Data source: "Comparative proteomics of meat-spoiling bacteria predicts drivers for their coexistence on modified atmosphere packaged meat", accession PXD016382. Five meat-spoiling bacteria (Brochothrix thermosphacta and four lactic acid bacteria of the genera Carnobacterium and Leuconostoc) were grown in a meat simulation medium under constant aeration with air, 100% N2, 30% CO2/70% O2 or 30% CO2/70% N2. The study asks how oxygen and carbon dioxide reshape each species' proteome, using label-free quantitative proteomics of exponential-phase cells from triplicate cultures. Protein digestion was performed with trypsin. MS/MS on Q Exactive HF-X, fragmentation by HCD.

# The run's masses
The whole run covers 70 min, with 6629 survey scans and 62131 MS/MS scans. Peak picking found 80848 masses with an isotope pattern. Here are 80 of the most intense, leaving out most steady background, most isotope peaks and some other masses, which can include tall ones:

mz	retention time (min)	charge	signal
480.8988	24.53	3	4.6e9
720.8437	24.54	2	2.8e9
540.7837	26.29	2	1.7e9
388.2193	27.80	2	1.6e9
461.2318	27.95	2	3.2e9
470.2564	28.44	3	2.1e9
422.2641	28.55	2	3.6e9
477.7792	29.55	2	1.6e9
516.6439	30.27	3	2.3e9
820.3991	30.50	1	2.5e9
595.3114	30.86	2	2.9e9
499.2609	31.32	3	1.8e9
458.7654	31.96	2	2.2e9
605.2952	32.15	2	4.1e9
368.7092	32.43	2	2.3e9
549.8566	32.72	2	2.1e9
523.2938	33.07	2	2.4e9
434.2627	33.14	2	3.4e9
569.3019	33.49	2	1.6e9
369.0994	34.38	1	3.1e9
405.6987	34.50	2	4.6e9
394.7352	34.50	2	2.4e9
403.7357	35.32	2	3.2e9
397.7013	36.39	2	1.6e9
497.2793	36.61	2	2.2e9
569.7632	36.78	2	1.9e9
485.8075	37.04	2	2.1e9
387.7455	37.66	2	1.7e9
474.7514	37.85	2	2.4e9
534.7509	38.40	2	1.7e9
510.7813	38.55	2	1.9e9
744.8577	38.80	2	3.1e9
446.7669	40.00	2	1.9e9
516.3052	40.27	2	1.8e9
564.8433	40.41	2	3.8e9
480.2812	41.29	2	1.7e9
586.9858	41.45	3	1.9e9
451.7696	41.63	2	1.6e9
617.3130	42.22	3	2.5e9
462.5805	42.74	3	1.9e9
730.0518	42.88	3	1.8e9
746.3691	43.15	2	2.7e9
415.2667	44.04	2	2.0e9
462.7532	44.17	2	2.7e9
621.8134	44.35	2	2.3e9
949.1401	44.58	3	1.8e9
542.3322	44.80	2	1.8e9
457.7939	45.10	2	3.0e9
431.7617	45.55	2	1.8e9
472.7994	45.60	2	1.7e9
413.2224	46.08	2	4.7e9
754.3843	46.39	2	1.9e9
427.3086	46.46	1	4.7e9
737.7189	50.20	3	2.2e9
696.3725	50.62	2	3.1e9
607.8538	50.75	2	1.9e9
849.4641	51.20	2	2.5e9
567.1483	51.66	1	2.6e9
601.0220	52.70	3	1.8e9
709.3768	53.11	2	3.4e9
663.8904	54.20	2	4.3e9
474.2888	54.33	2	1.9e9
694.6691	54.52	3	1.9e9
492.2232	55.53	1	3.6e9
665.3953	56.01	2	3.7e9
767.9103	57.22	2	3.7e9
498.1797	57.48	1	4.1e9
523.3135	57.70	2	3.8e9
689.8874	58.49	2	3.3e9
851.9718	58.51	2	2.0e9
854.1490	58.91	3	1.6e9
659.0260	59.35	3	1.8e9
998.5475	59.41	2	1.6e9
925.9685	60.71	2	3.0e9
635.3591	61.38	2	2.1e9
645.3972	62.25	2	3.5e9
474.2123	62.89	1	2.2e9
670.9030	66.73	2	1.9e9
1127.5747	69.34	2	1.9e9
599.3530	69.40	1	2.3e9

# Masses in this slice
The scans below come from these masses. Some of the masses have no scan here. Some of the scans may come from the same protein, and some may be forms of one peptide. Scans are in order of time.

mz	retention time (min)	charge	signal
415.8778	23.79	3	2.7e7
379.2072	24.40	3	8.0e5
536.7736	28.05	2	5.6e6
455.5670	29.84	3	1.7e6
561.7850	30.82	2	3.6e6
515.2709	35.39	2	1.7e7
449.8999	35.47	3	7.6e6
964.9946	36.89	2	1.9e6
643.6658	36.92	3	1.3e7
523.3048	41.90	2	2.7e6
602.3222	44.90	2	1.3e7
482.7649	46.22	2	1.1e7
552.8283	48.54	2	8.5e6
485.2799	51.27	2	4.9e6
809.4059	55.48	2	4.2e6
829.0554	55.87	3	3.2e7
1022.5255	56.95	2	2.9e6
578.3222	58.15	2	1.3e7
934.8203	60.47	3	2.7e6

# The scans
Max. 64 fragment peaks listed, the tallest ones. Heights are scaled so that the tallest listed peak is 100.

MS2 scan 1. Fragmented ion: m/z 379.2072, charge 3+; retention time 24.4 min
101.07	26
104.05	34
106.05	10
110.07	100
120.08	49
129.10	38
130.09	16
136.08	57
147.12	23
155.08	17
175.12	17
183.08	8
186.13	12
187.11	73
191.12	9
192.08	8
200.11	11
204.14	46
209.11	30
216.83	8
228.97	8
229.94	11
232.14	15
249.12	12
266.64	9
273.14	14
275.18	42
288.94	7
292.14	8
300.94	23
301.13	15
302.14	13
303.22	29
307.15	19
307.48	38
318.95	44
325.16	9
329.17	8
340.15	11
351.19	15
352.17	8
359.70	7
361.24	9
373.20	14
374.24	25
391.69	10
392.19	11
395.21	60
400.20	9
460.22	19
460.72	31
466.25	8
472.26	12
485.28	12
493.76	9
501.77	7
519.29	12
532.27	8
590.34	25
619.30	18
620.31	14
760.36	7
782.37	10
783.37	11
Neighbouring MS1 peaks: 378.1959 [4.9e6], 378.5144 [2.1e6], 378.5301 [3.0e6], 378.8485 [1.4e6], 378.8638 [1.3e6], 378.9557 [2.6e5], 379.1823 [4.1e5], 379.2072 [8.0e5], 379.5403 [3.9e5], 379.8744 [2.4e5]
Marked peaks: {"101.07": "a1", "120.08": "imm F", "175.12": "y1", "183.08": "b2-NH3", "200.11": "b2", "303.22": "y2", "329.17": "b3-H2O", "351.19": "y6-NH3 2+", "359.70": "y6 2+", "373.20": "p-H2O 3+", "395.21": "y7 2+", "400.20": "b4-H2O", "519.29": "y4", "590.34": "y5"}
First choice: QAFAQATDKR
Confidence: 0.99

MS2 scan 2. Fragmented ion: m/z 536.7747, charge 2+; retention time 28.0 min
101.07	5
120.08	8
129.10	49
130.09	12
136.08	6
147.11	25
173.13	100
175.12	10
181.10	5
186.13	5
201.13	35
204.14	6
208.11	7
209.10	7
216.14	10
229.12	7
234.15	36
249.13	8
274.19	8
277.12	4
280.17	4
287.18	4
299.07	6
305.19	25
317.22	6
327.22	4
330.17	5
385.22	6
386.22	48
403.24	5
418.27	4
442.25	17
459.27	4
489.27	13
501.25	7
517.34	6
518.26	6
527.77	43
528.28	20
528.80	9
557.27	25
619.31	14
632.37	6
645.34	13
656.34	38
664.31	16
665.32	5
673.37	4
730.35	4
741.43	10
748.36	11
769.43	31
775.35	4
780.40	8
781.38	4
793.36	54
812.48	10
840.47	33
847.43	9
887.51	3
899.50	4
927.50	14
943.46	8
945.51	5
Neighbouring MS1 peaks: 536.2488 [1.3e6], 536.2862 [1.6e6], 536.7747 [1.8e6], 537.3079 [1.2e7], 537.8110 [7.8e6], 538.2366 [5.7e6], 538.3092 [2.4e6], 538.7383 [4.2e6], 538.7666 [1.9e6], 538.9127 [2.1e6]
Marked peaks: {"101.07": "a1", "175.12": "y1", "208.11": "b2-H2O", "209.10": "b2-NH3", "274.19": "y2", "385.22": "y3-H2O", "403.24": "y3", "518.26": "y4", "527.77": "p-H2O 2+", "619.31": "y5", "730.35": "y6-H2O", "748.36": "y6", "847.43": "y7"}
First choice: QPVETDEVR
Confidence: 0.90
Another precursor seems to contribute: RAVNDVIASK [z=2] - y1 147.11, y2 234.15, y3 305.19, b3 327.22, y4 418.27, y5 517.34, y6 632.37

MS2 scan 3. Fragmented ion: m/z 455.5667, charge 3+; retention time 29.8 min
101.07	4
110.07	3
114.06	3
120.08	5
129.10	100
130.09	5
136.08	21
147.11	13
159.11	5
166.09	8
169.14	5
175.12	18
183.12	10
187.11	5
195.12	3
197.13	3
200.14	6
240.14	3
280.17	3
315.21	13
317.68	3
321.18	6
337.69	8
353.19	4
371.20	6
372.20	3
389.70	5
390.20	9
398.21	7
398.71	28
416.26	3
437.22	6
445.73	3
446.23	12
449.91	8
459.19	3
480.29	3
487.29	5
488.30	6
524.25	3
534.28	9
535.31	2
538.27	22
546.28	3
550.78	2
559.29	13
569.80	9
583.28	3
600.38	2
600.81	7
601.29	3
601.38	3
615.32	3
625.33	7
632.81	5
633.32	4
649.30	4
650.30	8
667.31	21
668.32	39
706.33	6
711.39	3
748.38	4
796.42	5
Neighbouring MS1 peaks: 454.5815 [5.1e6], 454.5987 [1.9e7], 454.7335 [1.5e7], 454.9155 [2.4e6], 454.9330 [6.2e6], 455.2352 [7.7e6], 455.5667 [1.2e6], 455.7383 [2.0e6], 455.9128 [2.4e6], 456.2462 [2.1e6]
Marked peaks: {"175.12": "y1", "183.12": "b2-CH4SO", "280.17": "y4 2+", "337.69": "y5 2+", "445.73": "y7 2+", "446.23": "y7 2+ iso1", "550.78": "y9-NH3 2+", "559.29": "y9 2+", "600.81": "y10-CH4SO 2+", "632.81": "y10 2+"}
First choice: VM(ox)NLTDDRVER selected as M+1
Confidence: 0.85

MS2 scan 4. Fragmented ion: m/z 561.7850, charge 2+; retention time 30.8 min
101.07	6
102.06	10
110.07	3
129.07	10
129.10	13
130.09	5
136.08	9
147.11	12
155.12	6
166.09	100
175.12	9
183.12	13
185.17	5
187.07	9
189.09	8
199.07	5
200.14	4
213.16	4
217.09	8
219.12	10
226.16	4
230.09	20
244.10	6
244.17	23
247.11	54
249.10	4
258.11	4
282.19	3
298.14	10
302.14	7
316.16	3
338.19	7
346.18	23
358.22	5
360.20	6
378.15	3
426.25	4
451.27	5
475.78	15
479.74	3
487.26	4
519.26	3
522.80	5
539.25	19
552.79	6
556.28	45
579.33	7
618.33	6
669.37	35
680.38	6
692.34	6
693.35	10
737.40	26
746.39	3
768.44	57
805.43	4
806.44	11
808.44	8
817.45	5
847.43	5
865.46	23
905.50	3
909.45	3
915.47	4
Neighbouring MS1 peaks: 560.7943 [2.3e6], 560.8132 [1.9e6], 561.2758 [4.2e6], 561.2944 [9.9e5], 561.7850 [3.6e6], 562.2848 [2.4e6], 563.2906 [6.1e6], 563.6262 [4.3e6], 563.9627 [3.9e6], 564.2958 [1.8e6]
Marked peaks: {"101.07": "a2", "102.06": "imm E", "129.07": "b2", "136.08": "imm Y", "175.12": "y1", "258.11": "b3", "338.19": "y2", "360.20": "y6-H2O 2+", "451.27": "y3", "552.79": "p-H2O 2+", "579.33": "y4", "680.38": "y5", "737.40": "y6", "808.44": "y7", "865.46": "y8"}
First choice: AGEGAGTQIYR
Confidence: 0.90

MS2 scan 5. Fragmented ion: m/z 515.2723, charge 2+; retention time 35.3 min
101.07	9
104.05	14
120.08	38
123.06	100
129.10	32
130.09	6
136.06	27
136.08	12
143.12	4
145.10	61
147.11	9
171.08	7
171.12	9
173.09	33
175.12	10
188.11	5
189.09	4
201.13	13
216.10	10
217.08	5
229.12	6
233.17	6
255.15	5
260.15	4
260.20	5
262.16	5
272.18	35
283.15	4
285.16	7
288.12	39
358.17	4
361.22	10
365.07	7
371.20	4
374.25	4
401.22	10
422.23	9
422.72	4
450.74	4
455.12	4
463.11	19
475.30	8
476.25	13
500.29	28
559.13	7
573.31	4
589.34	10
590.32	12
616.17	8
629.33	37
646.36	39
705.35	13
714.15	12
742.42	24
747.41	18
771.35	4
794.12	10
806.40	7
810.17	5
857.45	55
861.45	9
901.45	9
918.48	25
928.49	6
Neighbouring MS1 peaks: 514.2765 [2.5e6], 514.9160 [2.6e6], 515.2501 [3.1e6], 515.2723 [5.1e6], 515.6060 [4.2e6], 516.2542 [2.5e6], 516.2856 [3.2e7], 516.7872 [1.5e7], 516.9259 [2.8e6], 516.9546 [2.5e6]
Marked peaks: {"145.10": "a2", "173.09": "b2", "175.12": "y1", "255.15": "y2-NH3", "272.18": "y2", "288.12": "b3", "358.17": "internal-DLE", "401.22": "y3", "500.29": "y4", "629.33": "y5", "742.42": "y6", "857.45": "y7", "928.49": "y8"}
First choice: TADLEVEPR
Confidence: 0.99

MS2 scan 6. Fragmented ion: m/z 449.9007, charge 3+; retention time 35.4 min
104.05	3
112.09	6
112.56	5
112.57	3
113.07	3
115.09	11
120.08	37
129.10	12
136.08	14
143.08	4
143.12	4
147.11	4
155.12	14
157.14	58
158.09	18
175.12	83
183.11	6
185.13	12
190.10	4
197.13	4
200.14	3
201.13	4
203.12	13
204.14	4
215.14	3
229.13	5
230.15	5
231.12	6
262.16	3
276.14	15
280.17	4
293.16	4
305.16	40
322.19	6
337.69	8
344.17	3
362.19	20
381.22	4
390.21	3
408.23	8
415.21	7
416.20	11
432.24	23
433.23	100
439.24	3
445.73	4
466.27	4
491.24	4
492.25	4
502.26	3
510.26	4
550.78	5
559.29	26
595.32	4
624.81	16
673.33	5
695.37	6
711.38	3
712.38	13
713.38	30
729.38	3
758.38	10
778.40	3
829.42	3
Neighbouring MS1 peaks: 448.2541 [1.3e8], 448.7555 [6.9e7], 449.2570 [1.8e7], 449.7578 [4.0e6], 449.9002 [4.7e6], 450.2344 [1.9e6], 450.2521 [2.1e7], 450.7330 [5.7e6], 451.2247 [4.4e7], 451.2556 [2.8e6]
Marked peaks: {"104.05": "imm M", "112.09": "imm R-NH3", "158.09": "y1-NH3", "175.12": "y1", "203.12": "a2", "231.12": "b2", "280.17": "y4 2+", "337.69": "y5 2+", "445.73": "y7 2+", "502.26": "y8 2+", "550.78": "y9-NH3 2+", "559.29": "b5", "624.81": "y10 2+"}
First choice: VMNLTDDRVER
Confidence: 0.99

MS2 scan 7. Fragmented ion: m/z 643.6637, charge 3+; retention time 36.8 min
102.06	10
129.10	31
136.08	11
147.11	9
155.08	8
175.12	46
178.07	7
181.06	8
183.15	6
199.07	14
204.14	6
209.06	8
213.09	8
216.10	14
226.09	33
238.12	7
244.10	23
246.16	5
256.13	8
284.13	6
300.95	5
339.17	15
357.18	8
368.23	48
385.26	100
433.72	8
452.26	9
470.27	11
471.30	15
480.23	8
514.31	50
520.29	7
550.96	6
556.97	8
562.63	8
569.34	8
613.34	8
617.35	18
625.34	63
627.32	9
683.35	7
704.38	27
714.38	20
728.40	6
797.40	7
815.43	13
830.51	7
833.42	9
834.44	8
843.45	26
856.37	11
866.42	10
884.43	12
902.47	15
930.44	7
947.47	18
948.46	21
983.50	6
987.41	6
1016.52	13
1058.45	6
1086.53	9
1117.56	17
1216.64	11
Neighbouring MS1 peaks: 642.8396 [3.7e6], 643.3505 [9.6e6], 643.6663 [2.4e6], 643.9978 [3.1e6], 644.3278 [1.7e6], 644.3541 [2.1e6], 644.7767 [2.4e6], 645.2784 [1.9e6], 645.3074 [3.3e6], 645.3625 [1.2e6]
Marked peaks: {"102.06": "a1", "129.10": "y1-H2O", "147.11": "y1", "216.10": "a2", "226.09": "b2-H2O", "238.12": "internal-PGT-H2O", "244.10": "b2", "256.13": "internal-PGT", "357.18": "internal-PGTT", "470.27": "internal-PGTTI", "562.63": "y16 3+", "569.34": "internal-PGTTIV", "613.34": "y5", "714.38": "y6", "815.43": "y7", "834.44": "y16-H2O 2+", "843.45": "y16 2+", "902.47": "y8", "1016.52": "y9", "1117.56": "y10", "1216.64": "y11"}
First choice: ENPGTTIVTNSTTSEHLK
Confidence: 0.99

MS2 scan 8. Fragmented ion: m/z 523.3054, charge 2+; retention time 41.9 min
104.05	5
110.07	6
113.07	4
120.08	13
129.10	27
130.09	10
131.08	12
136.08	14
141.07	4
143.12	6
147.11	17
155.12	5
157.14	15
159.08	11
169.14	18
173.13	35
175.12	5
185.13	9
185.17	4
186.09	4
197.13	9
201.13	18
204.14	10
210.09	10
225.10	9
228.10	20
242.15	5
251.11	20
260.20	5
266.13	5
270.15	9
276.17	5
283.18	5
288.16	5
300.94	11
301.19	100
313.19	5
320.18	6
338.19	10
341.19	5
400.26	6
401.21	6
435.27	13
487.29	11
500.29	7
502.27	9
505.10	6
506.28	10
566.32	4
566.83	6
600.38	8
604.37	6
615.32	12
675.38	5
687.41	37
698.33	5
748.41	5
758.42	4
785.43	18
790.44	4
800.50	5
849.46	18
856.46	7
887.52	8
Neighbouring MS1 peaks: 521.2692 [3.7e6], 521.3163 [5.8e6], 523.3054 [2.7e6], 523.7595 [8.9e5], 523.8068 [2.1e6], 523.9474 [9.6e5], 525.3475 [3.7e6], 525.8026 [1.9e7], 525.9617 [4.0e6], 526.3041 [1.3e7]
Marked peaks: {"129.10": "y1-H2O", "130.09": "y1-NH3", "131.08": "a2", "141.07": "b2-H2O", "147.11": "y1", "159.08": "b2", "204.14": "y2", "228.10": "b3-H2O", "270.15": "internal-SSI-H2O", "283.18": "y3-H2O", "288.16": "internal-SSI", "301.19": "y3", "341.19": "b4-H2O", "400.26": "y4", "435.27": "y9-H2O 2+", "487.29": "y5", "600.38": "y6", "687.41": "y7", "800.50": "y8", "887.52": "y9"}
First choice: ASSISLSVPGK
Confidence: 0.99

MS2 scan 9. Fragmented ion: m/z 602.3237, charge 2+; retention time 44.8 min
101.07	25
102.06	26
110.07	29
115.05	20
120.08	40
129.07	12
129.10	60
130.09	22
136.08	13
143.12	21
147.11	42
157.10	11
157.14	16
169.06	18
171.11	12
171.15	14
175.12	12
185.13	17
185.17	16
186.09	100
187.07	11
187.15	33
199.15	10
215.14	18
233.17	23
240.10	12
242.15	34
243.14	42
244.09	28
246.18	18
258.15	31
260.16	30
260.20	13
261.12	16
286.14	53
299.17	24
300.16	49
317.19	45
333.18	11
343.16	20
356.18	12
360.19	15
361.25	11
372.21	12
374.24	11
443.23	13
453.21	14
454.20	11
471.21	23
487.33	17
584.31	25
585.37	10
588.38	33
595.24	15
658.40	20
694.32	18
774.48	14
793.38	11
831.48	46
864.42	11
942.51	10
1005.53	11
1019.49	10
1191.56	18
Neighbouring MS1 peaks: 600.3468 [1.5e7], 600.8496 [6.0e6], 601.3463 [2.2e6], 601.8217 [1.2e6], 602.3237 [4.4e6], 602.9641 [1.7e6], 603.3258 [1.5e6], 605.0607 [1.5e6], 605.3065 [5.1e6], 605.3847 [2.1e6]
Marked peaks: {"101.07": "imm Q", "102.06": "imm E", "115.05": "b2", "129.10": "y1-H2O", "130.09": "y1-NH3", "147.11": "y1", "244.09": "b3", "246.18": "y2", "374.24": "y3", "487.33": "y4", "588.38": "y5", "831.48": "y7", "942.51": "y8-NH3"}
First choice: GGEQGWTLQVK selected as M+1
Confidence: 0.99

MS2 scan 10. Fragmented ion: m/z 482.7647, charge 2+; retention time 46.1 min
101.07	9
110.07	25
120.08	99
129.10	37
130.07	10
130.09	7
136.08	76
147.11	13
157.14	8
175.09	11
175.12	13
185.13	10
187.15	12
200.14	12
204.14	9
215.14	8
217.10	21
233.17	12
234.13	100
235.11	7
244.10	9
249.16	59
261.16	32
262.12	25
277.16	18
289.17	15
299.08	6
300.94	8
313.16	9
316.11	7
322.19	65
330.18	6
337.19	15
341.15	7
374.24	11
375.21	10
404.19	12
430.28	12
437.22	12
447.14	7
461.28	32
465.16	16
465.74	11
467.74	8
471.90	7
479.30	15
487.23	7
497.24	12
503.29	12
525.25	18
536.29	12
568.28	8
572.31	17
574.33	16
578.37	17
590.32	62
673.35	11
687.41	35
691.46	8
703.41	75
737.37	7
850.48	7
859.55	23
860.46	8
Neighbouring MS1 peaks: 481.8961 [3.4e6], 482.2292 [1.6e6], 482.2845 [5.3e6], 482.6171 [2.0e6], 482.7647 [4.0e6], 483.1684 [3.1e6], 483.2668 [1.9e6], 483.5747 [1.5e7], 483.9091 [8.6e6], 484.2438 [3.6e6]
Marked peaks: {"120.08": "imm F", "129.10": "y1-H2O", "130.09": "y1-NH3", "147.11": "y1", "204.14": "y2", "234.13": "a2", "261.16": "y3", "262.12": "b2", "374.24": "y4", "375.21": "b3", "461.28": "y5", "572.31": "y6-H2O", "590.32": "y6", "703.41": "y7", "850.48": "y8"}
First choice: NFIESLGGK
Confidence: 0.99

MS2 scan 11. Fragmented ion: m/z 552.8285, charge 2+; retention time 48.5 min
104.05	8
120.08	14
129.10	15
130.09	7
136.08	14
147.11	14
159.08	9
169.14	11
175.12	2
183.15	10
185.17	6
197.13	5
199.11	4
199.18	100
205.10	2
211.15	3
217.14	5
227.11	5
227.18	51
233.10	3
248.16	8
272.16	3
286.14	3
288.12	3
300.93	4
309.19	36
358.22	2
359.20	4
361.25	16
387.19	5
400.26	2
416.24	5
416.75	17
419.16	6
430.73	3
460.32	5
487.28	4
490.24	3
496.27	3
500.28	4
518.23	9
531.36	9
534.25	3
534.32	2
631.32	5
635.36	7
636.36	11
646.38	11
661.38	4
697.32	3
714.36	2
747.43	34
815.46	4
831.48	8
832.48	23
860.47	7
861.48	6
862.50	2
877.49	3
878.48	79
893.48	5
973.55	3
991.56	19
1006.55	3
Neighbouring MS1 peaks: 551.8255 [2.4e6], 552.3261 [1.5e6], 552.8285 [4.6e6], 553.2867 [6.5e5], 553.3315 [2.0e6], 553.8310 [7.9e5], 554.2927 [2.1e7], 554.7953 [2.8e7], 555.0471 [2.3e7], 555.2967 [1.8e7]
Marked peaks: {"104.05": "imm M", "129.10": "y1-H2O", "130.09": "y1-NH3", "147.11": "y1", "199.18": "a2", "205.10": "internal-MT-CO", "227.18": "b2", "233.10": "internal-MT", "248.16": "y2", "286.14": "internal-DAV", "288.12": "internal-TDA", "358.22": "b3", "361.25": "y3", "387.19": "internal-TDAV", "419.16": "internal-MTDA", "430.73": "y8-H2O 2+", "460.32": "y4", "487.28": "y9-H2O 2+", "531.36": "y5", "646.38": "y6", "747.43": "y7", "860.47": "y8-H2O", "878.48": "y8", "973.55": "y9-H2O", "991.56": "y9"}
First choice: ILMTDAVLTK
Confidence: 0.99

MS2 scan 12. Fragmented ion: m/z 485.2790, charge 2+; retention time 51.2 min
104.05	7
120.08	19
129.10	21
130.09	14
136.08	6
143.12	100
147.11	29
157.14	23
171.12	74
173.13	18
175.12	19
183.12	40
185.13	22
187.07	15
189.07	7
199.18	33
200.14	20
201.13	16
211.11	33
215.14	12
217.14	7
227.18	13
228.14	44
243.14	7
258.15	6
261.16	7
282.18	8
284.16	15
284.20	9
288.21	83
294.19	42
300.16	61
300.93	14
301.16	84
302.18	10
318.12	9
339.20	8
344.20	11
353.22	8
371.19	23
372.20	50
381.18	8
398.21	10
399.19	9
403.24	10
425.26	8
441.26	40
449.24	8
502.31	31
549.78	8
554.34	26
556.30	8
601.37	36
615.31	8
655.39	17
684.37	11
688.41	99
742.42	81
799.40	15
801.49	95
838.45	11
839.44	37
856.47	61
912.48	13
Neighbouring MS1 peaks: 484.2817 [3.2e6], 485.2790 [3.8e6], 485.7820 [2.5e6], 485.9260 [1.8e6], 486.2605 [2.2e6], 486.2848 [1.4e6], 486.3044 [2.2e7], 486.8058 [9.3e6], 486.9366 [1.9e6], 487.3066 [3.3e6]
Marked peaks: {"120.08": "imm F", "129.10": "y1-H2O", "130.09": "y1-NH3", "147.11": "y1", "200.14": "a2", "211.11": "b2-NH3", "228.14": "b2", "284.16": "internal-STL-H2O", "294.19": "y2", "302.18": "internal-STL", "398.21": "b4-H2O", "399.19": "b4-NH3", "441.26": "y3", "554.34": "y4", "655.39": "y5", "742.42": "y6", "839.44": "y7-NH3", "856.47": "y7"}
First choice: LNSTLFFK
Confidence: 0.99
Another precursor seems to contribute: ILMGELDQMHLR [z=3] - y1 175.12, b2 227.18, y2 288.21, y3 425.26, y5 684.37, y6 799.40, y7 912.48

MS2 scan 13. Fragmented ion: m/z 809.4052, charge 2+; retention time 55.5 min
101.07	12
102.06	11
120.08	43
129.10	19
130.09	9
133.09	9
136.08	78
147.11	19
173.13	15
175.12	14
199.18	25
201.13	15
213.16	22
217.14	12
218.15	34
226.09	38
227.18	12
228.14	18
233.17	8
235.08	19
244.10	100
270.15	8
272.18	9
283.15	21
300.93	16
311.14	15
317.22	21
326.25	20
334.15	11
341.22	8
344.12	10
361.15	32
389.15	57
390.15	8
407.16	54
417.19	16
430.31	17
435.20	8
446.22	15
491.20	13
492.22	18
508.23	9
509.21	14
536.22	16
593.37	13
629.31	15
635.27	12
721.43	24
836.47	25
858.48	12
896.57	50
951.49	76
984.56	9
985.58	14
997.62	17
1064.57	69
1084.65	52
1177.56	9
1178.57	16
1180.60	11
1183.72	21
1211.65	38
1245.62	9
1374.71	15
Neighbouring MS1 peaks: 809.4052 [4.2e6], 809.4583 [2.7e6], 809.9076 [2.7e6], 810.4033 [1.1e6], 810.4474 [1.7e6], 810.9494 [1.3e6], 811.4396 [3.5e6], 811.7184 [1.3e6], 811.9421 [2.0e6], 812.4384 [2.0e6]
Marked peaks: {"102.06": "a1", "120.08": "imm F", "129.10": "y1-H2O", "130.09": "y1-NH3", "136.08": "imm Y", "147.11": "y1", "201.13": "y2-NH3", "213.16": "internal-LV", "218.15": "y2", "226.09": "b2-H2O", "244.10": "b2", "283.15": "internal-YF-CO", "311.14": "internal-YF", "317.22": "y3", "389.15": "b3-H2O", "407.16": "b3", "430.31": "y4", "536.22": "b4-H2O", "593.37": "y5", "721.43": "y7", "836.47": "y8", "951.49": "y9", "1064.57": "y10", "1211.65": "y11", "1374.71": "y12"}
First choice: ENYFLDDGAYLVAK
Confidence: 0.99

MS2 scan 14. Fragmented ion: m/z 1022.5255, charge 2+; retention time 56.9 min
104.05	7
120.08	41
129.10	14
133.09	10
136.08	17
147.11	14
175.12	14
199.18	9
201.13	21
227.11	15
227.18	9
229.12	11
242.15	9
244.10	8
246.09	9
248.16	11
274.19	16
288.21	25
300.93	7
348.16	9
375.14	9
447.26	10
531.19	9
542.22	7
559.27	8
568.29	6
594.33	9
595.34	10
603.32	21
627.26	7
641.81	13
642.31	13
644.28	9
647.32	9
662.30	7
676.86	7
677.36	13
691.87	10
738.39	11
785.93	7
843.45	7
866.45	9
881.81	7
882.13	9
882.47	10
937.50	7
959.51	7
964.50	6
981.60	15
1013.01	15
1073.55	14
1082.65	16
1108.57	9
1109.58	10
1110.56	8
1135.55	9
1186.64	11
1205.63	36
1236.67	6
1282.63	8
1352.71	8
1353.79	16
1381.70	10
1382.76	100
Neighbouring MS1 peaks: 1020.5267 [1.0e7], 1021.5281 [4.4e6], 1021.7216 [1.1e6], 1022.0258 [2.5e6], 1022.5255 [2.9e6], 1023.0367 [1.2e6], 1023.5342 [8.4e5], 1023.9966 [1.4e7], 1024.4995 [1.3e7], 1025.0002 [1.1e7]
Marked peaks: {"104.05": "imm M", "175.12": "y1", "246.09": "b2", "274.19": "y2", "375.14": "b3", "644.28": "b6-H2O", "647.32": "y6", "1073.55": "y10", "1186.64": "y11", "1382.76": "y13"}
First choice: MNESSIPVLNALQNGSDVR
Confidence: 0.90

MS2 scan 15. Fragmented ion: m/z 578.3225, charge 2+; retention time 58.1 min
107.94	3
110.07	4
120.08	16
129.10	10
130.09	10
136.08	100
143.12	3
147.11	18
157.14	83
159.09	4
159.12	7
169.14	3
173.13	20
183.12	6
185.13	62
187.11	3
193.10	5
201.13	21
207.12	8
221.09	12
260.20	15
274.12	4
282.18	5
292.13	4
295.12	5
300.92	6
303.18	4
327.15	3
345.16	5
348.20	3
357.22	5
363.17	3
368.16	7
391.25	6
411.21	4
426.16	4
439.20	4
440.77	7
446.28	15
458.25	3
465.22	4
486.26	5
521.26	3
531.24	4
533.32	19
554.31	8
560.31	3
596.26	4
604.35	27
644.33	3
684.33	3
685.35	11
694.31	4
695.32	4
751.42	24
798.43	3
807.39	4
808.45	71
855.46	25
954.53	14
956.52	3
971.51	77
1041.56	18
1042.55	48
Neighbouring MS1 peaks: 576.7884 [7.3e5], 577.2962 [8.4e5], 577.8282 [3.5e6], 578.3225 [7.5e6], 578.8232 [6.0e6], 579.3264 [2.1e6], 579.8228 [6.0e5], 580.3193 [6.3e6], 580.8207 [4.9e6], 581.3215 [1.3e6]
Marked peaks: {"120.08": "imm F", "129.10": "y1-H2O", "130.09": "y1-NH3", "136.08": "imm Y", "147.11": "y1", "157.14": "a2", "159.09": "imm W", "185.13": "b2", "193.10": "internal-YG-CO", "221.09": "internal-YG", "260.20": "y2", "274.12": "internal-SW", "292.13": "internal-AYG", "327.15": "internal-ASW-H2O", "345.16": "internal-ASW", "348.20": "b3", "363.17": "internal-GFAS", "368.16": "internal-YGF", "439.20": "internal-AYGF", "446.28": "y3", "458.25": "internal-ASWL", "486.26": "y8 2+", "533.32": "y4", "604.35": "y5", "751.42": "y6", "808.45": "y7", "971.51": "y8", "1042.55": "y9"}
First choice: IAYGFASWLK
Confidence: 0.99
Another precursor seems to contribute: ISVGIMYMIK [z=2] - b2 201.13, b4 357.22, y3 391.25, y4 554.31, y5 685.35, y6 798.43, y7 855.46, y8 954.53, y9 1041.56

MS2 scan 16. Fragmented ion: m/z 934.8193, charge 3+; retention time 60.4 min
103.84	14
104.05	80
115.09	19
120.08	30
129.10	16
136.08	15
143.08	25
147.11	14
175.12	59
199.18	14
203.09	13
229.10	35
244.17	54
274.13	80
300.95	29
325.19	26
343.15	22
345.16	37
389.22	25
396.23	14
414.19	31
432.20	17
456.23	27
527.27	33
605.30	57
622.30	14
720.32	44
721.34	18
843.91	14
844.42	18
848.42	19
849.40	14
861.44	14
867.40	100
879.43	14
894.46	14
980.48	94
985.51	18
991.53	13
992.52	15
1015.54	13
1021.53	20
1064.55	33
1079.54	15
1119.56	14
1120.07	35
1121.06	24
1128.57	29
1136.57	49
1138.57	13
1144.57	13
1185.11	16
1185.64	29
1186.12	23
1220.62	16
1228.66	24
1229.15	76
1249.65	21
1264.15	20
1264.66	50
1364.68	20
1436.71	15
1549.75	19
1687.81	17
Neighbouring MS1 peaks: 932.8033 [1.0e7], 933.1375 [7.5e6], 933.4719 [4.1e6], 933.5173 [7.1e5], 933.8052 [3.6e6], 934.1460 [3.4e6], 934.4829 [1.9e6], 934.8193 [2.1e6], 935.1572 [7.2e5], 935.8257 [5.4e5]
Marked peaks: {"104.05": "imm M", "115.09": "a2", "120.08": "imm F", "143.08": "b2", "175.12": "y1", "203.09": "internal-AM", "274.13": "b3", "345.16": "b4", "389.22": "y3", "414.19": "b5-H2O", "432.20": "b5", "527.27": "b6-H2O", "605.30": "y5", "720.32": "y6", "843.91": "y15 2+", "844.42": "y15 2+ iso1", "861.44": "b18 2+", "867.40": "y7", "879.43": "y16 2+", "980.48": "y8", "985.51": "y18 2+", "1064.55": "y20 2+", "1079.54": "y9", "1119.56": "y21-H2O 2+", "1120.07": "y21-NH3 2+", "1128.57": "y21 2+", "1136.57": "y10", "1185.11": "y22 2+", "1228.66": "y23 2+", "1229.15": "y23 2+ iso1", "1249.65": "y11", "1264.15": "y24 2+", "1364.68": "y12", "1549.75": "y14"}
First choice: AAMASIQSAVLAHNADLGVIFDTDVDR selected as M+2
Confidence: 0.99

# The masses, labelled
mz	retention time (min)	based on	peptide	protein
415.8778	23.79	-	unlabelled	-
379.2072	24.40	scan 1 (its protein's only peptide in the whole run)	QAFAQATDKR	LLM class flavin-dependent oxidoreductase (A0AAW9JWJ0) (rests on one peptide)
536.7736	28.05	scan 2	QPVETDEVR	Phosphomannomutase/phosphoglucomutase (A0AAW9K5Q0)
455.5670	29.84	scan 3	VM(ox)NLTDDRVER selected as M+1	Phosphomannomutase/phosphoglucomutase (A0AAW9K5Q0)
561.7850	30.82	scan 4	AGEGAGTQIYR	WxL domain-containing protein (A0AAW9JU94)
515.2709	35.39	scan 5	TADLEVEPR	Phosphomannomutase/phosphoglucomutase (A0AAW9K5Q0)
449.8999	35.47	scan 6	VMNLTDDRVER	Phosphomannomutase/phosphoglucomutase (A0AAW9K5Q0)
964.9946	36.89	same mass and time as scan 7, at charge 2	ENPGTTIVTNSTTSEHLK	Phosphomannomutase/phosphoglucomutase (A0AAW9K5Q0)
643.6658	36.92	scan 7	ENPGTTIVTNSTTSEHLK	Phosphomannomutase/phosphoglucomutase (A0AAW9K5Q0)
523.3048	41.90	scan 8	ASSISLSVPGK	WxL domain-containing protein (A0AAW9JU94)
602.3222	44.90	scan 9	GGEQGWTLQVK selected as M+1	WxL domain-containing protein (A0AAW9JU94)
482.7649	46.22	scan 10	NFIESLGGK	Phosphomannomutase/phosphoglucomutase (A0AAW9K5Q0)
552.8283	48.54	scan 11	ILMTDAVLTK	Phosphomannomutase/phosphoglucomutase (A0AAW9K5Q0)
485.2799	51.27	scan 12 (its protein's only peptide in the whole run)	LNSTLFFK	LytTR family transcriptional regulator DNA-binding domain-containing protein (A0AAW9K417) (rests on one peptide)
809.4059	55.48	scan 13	ENYFLDDGAYLVAK	Phosphomannomutase/phosphoglucomutase (A0AAW9K5Q0)
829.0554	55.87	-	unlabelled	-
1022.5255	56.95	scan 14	MNESSIPVLNALQNGSDVR	Phosphomannomutase/phosphoglucomutase (A0AAW9K5Q0)
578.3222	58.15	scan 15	IAYGFASWLK	Phosphomannomutase/phosphoglucomutase (A0AAW9K5Q0)
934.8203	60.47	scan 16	AAMASIQSAVLAHNADLGVIFDTDVDR selected as M+2	Phosphomannomutase/phosphoglucomutase (A0AAW9K5Q0)

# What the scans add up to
- Scans 2, 3, 5, 6, 7, 10, 11, 13, 14, 15 and 16: 10 peptides of Phosphomannomutase/phosphoglucomutase (RAK27_15555, A0AAW9K5Q0). These scans cover residues 1-19, 29-49, 251-277, 304-330, 369-392, 406-414 and 440-448 of its 511 residues.
- Scans 4, 8 and 9: 3 peptides of WxL domain-containing protein (RAK27_09205, A0AAW9JU94). These scans cover residues 125-135, 194-204 and 212-222 of its 245 residues.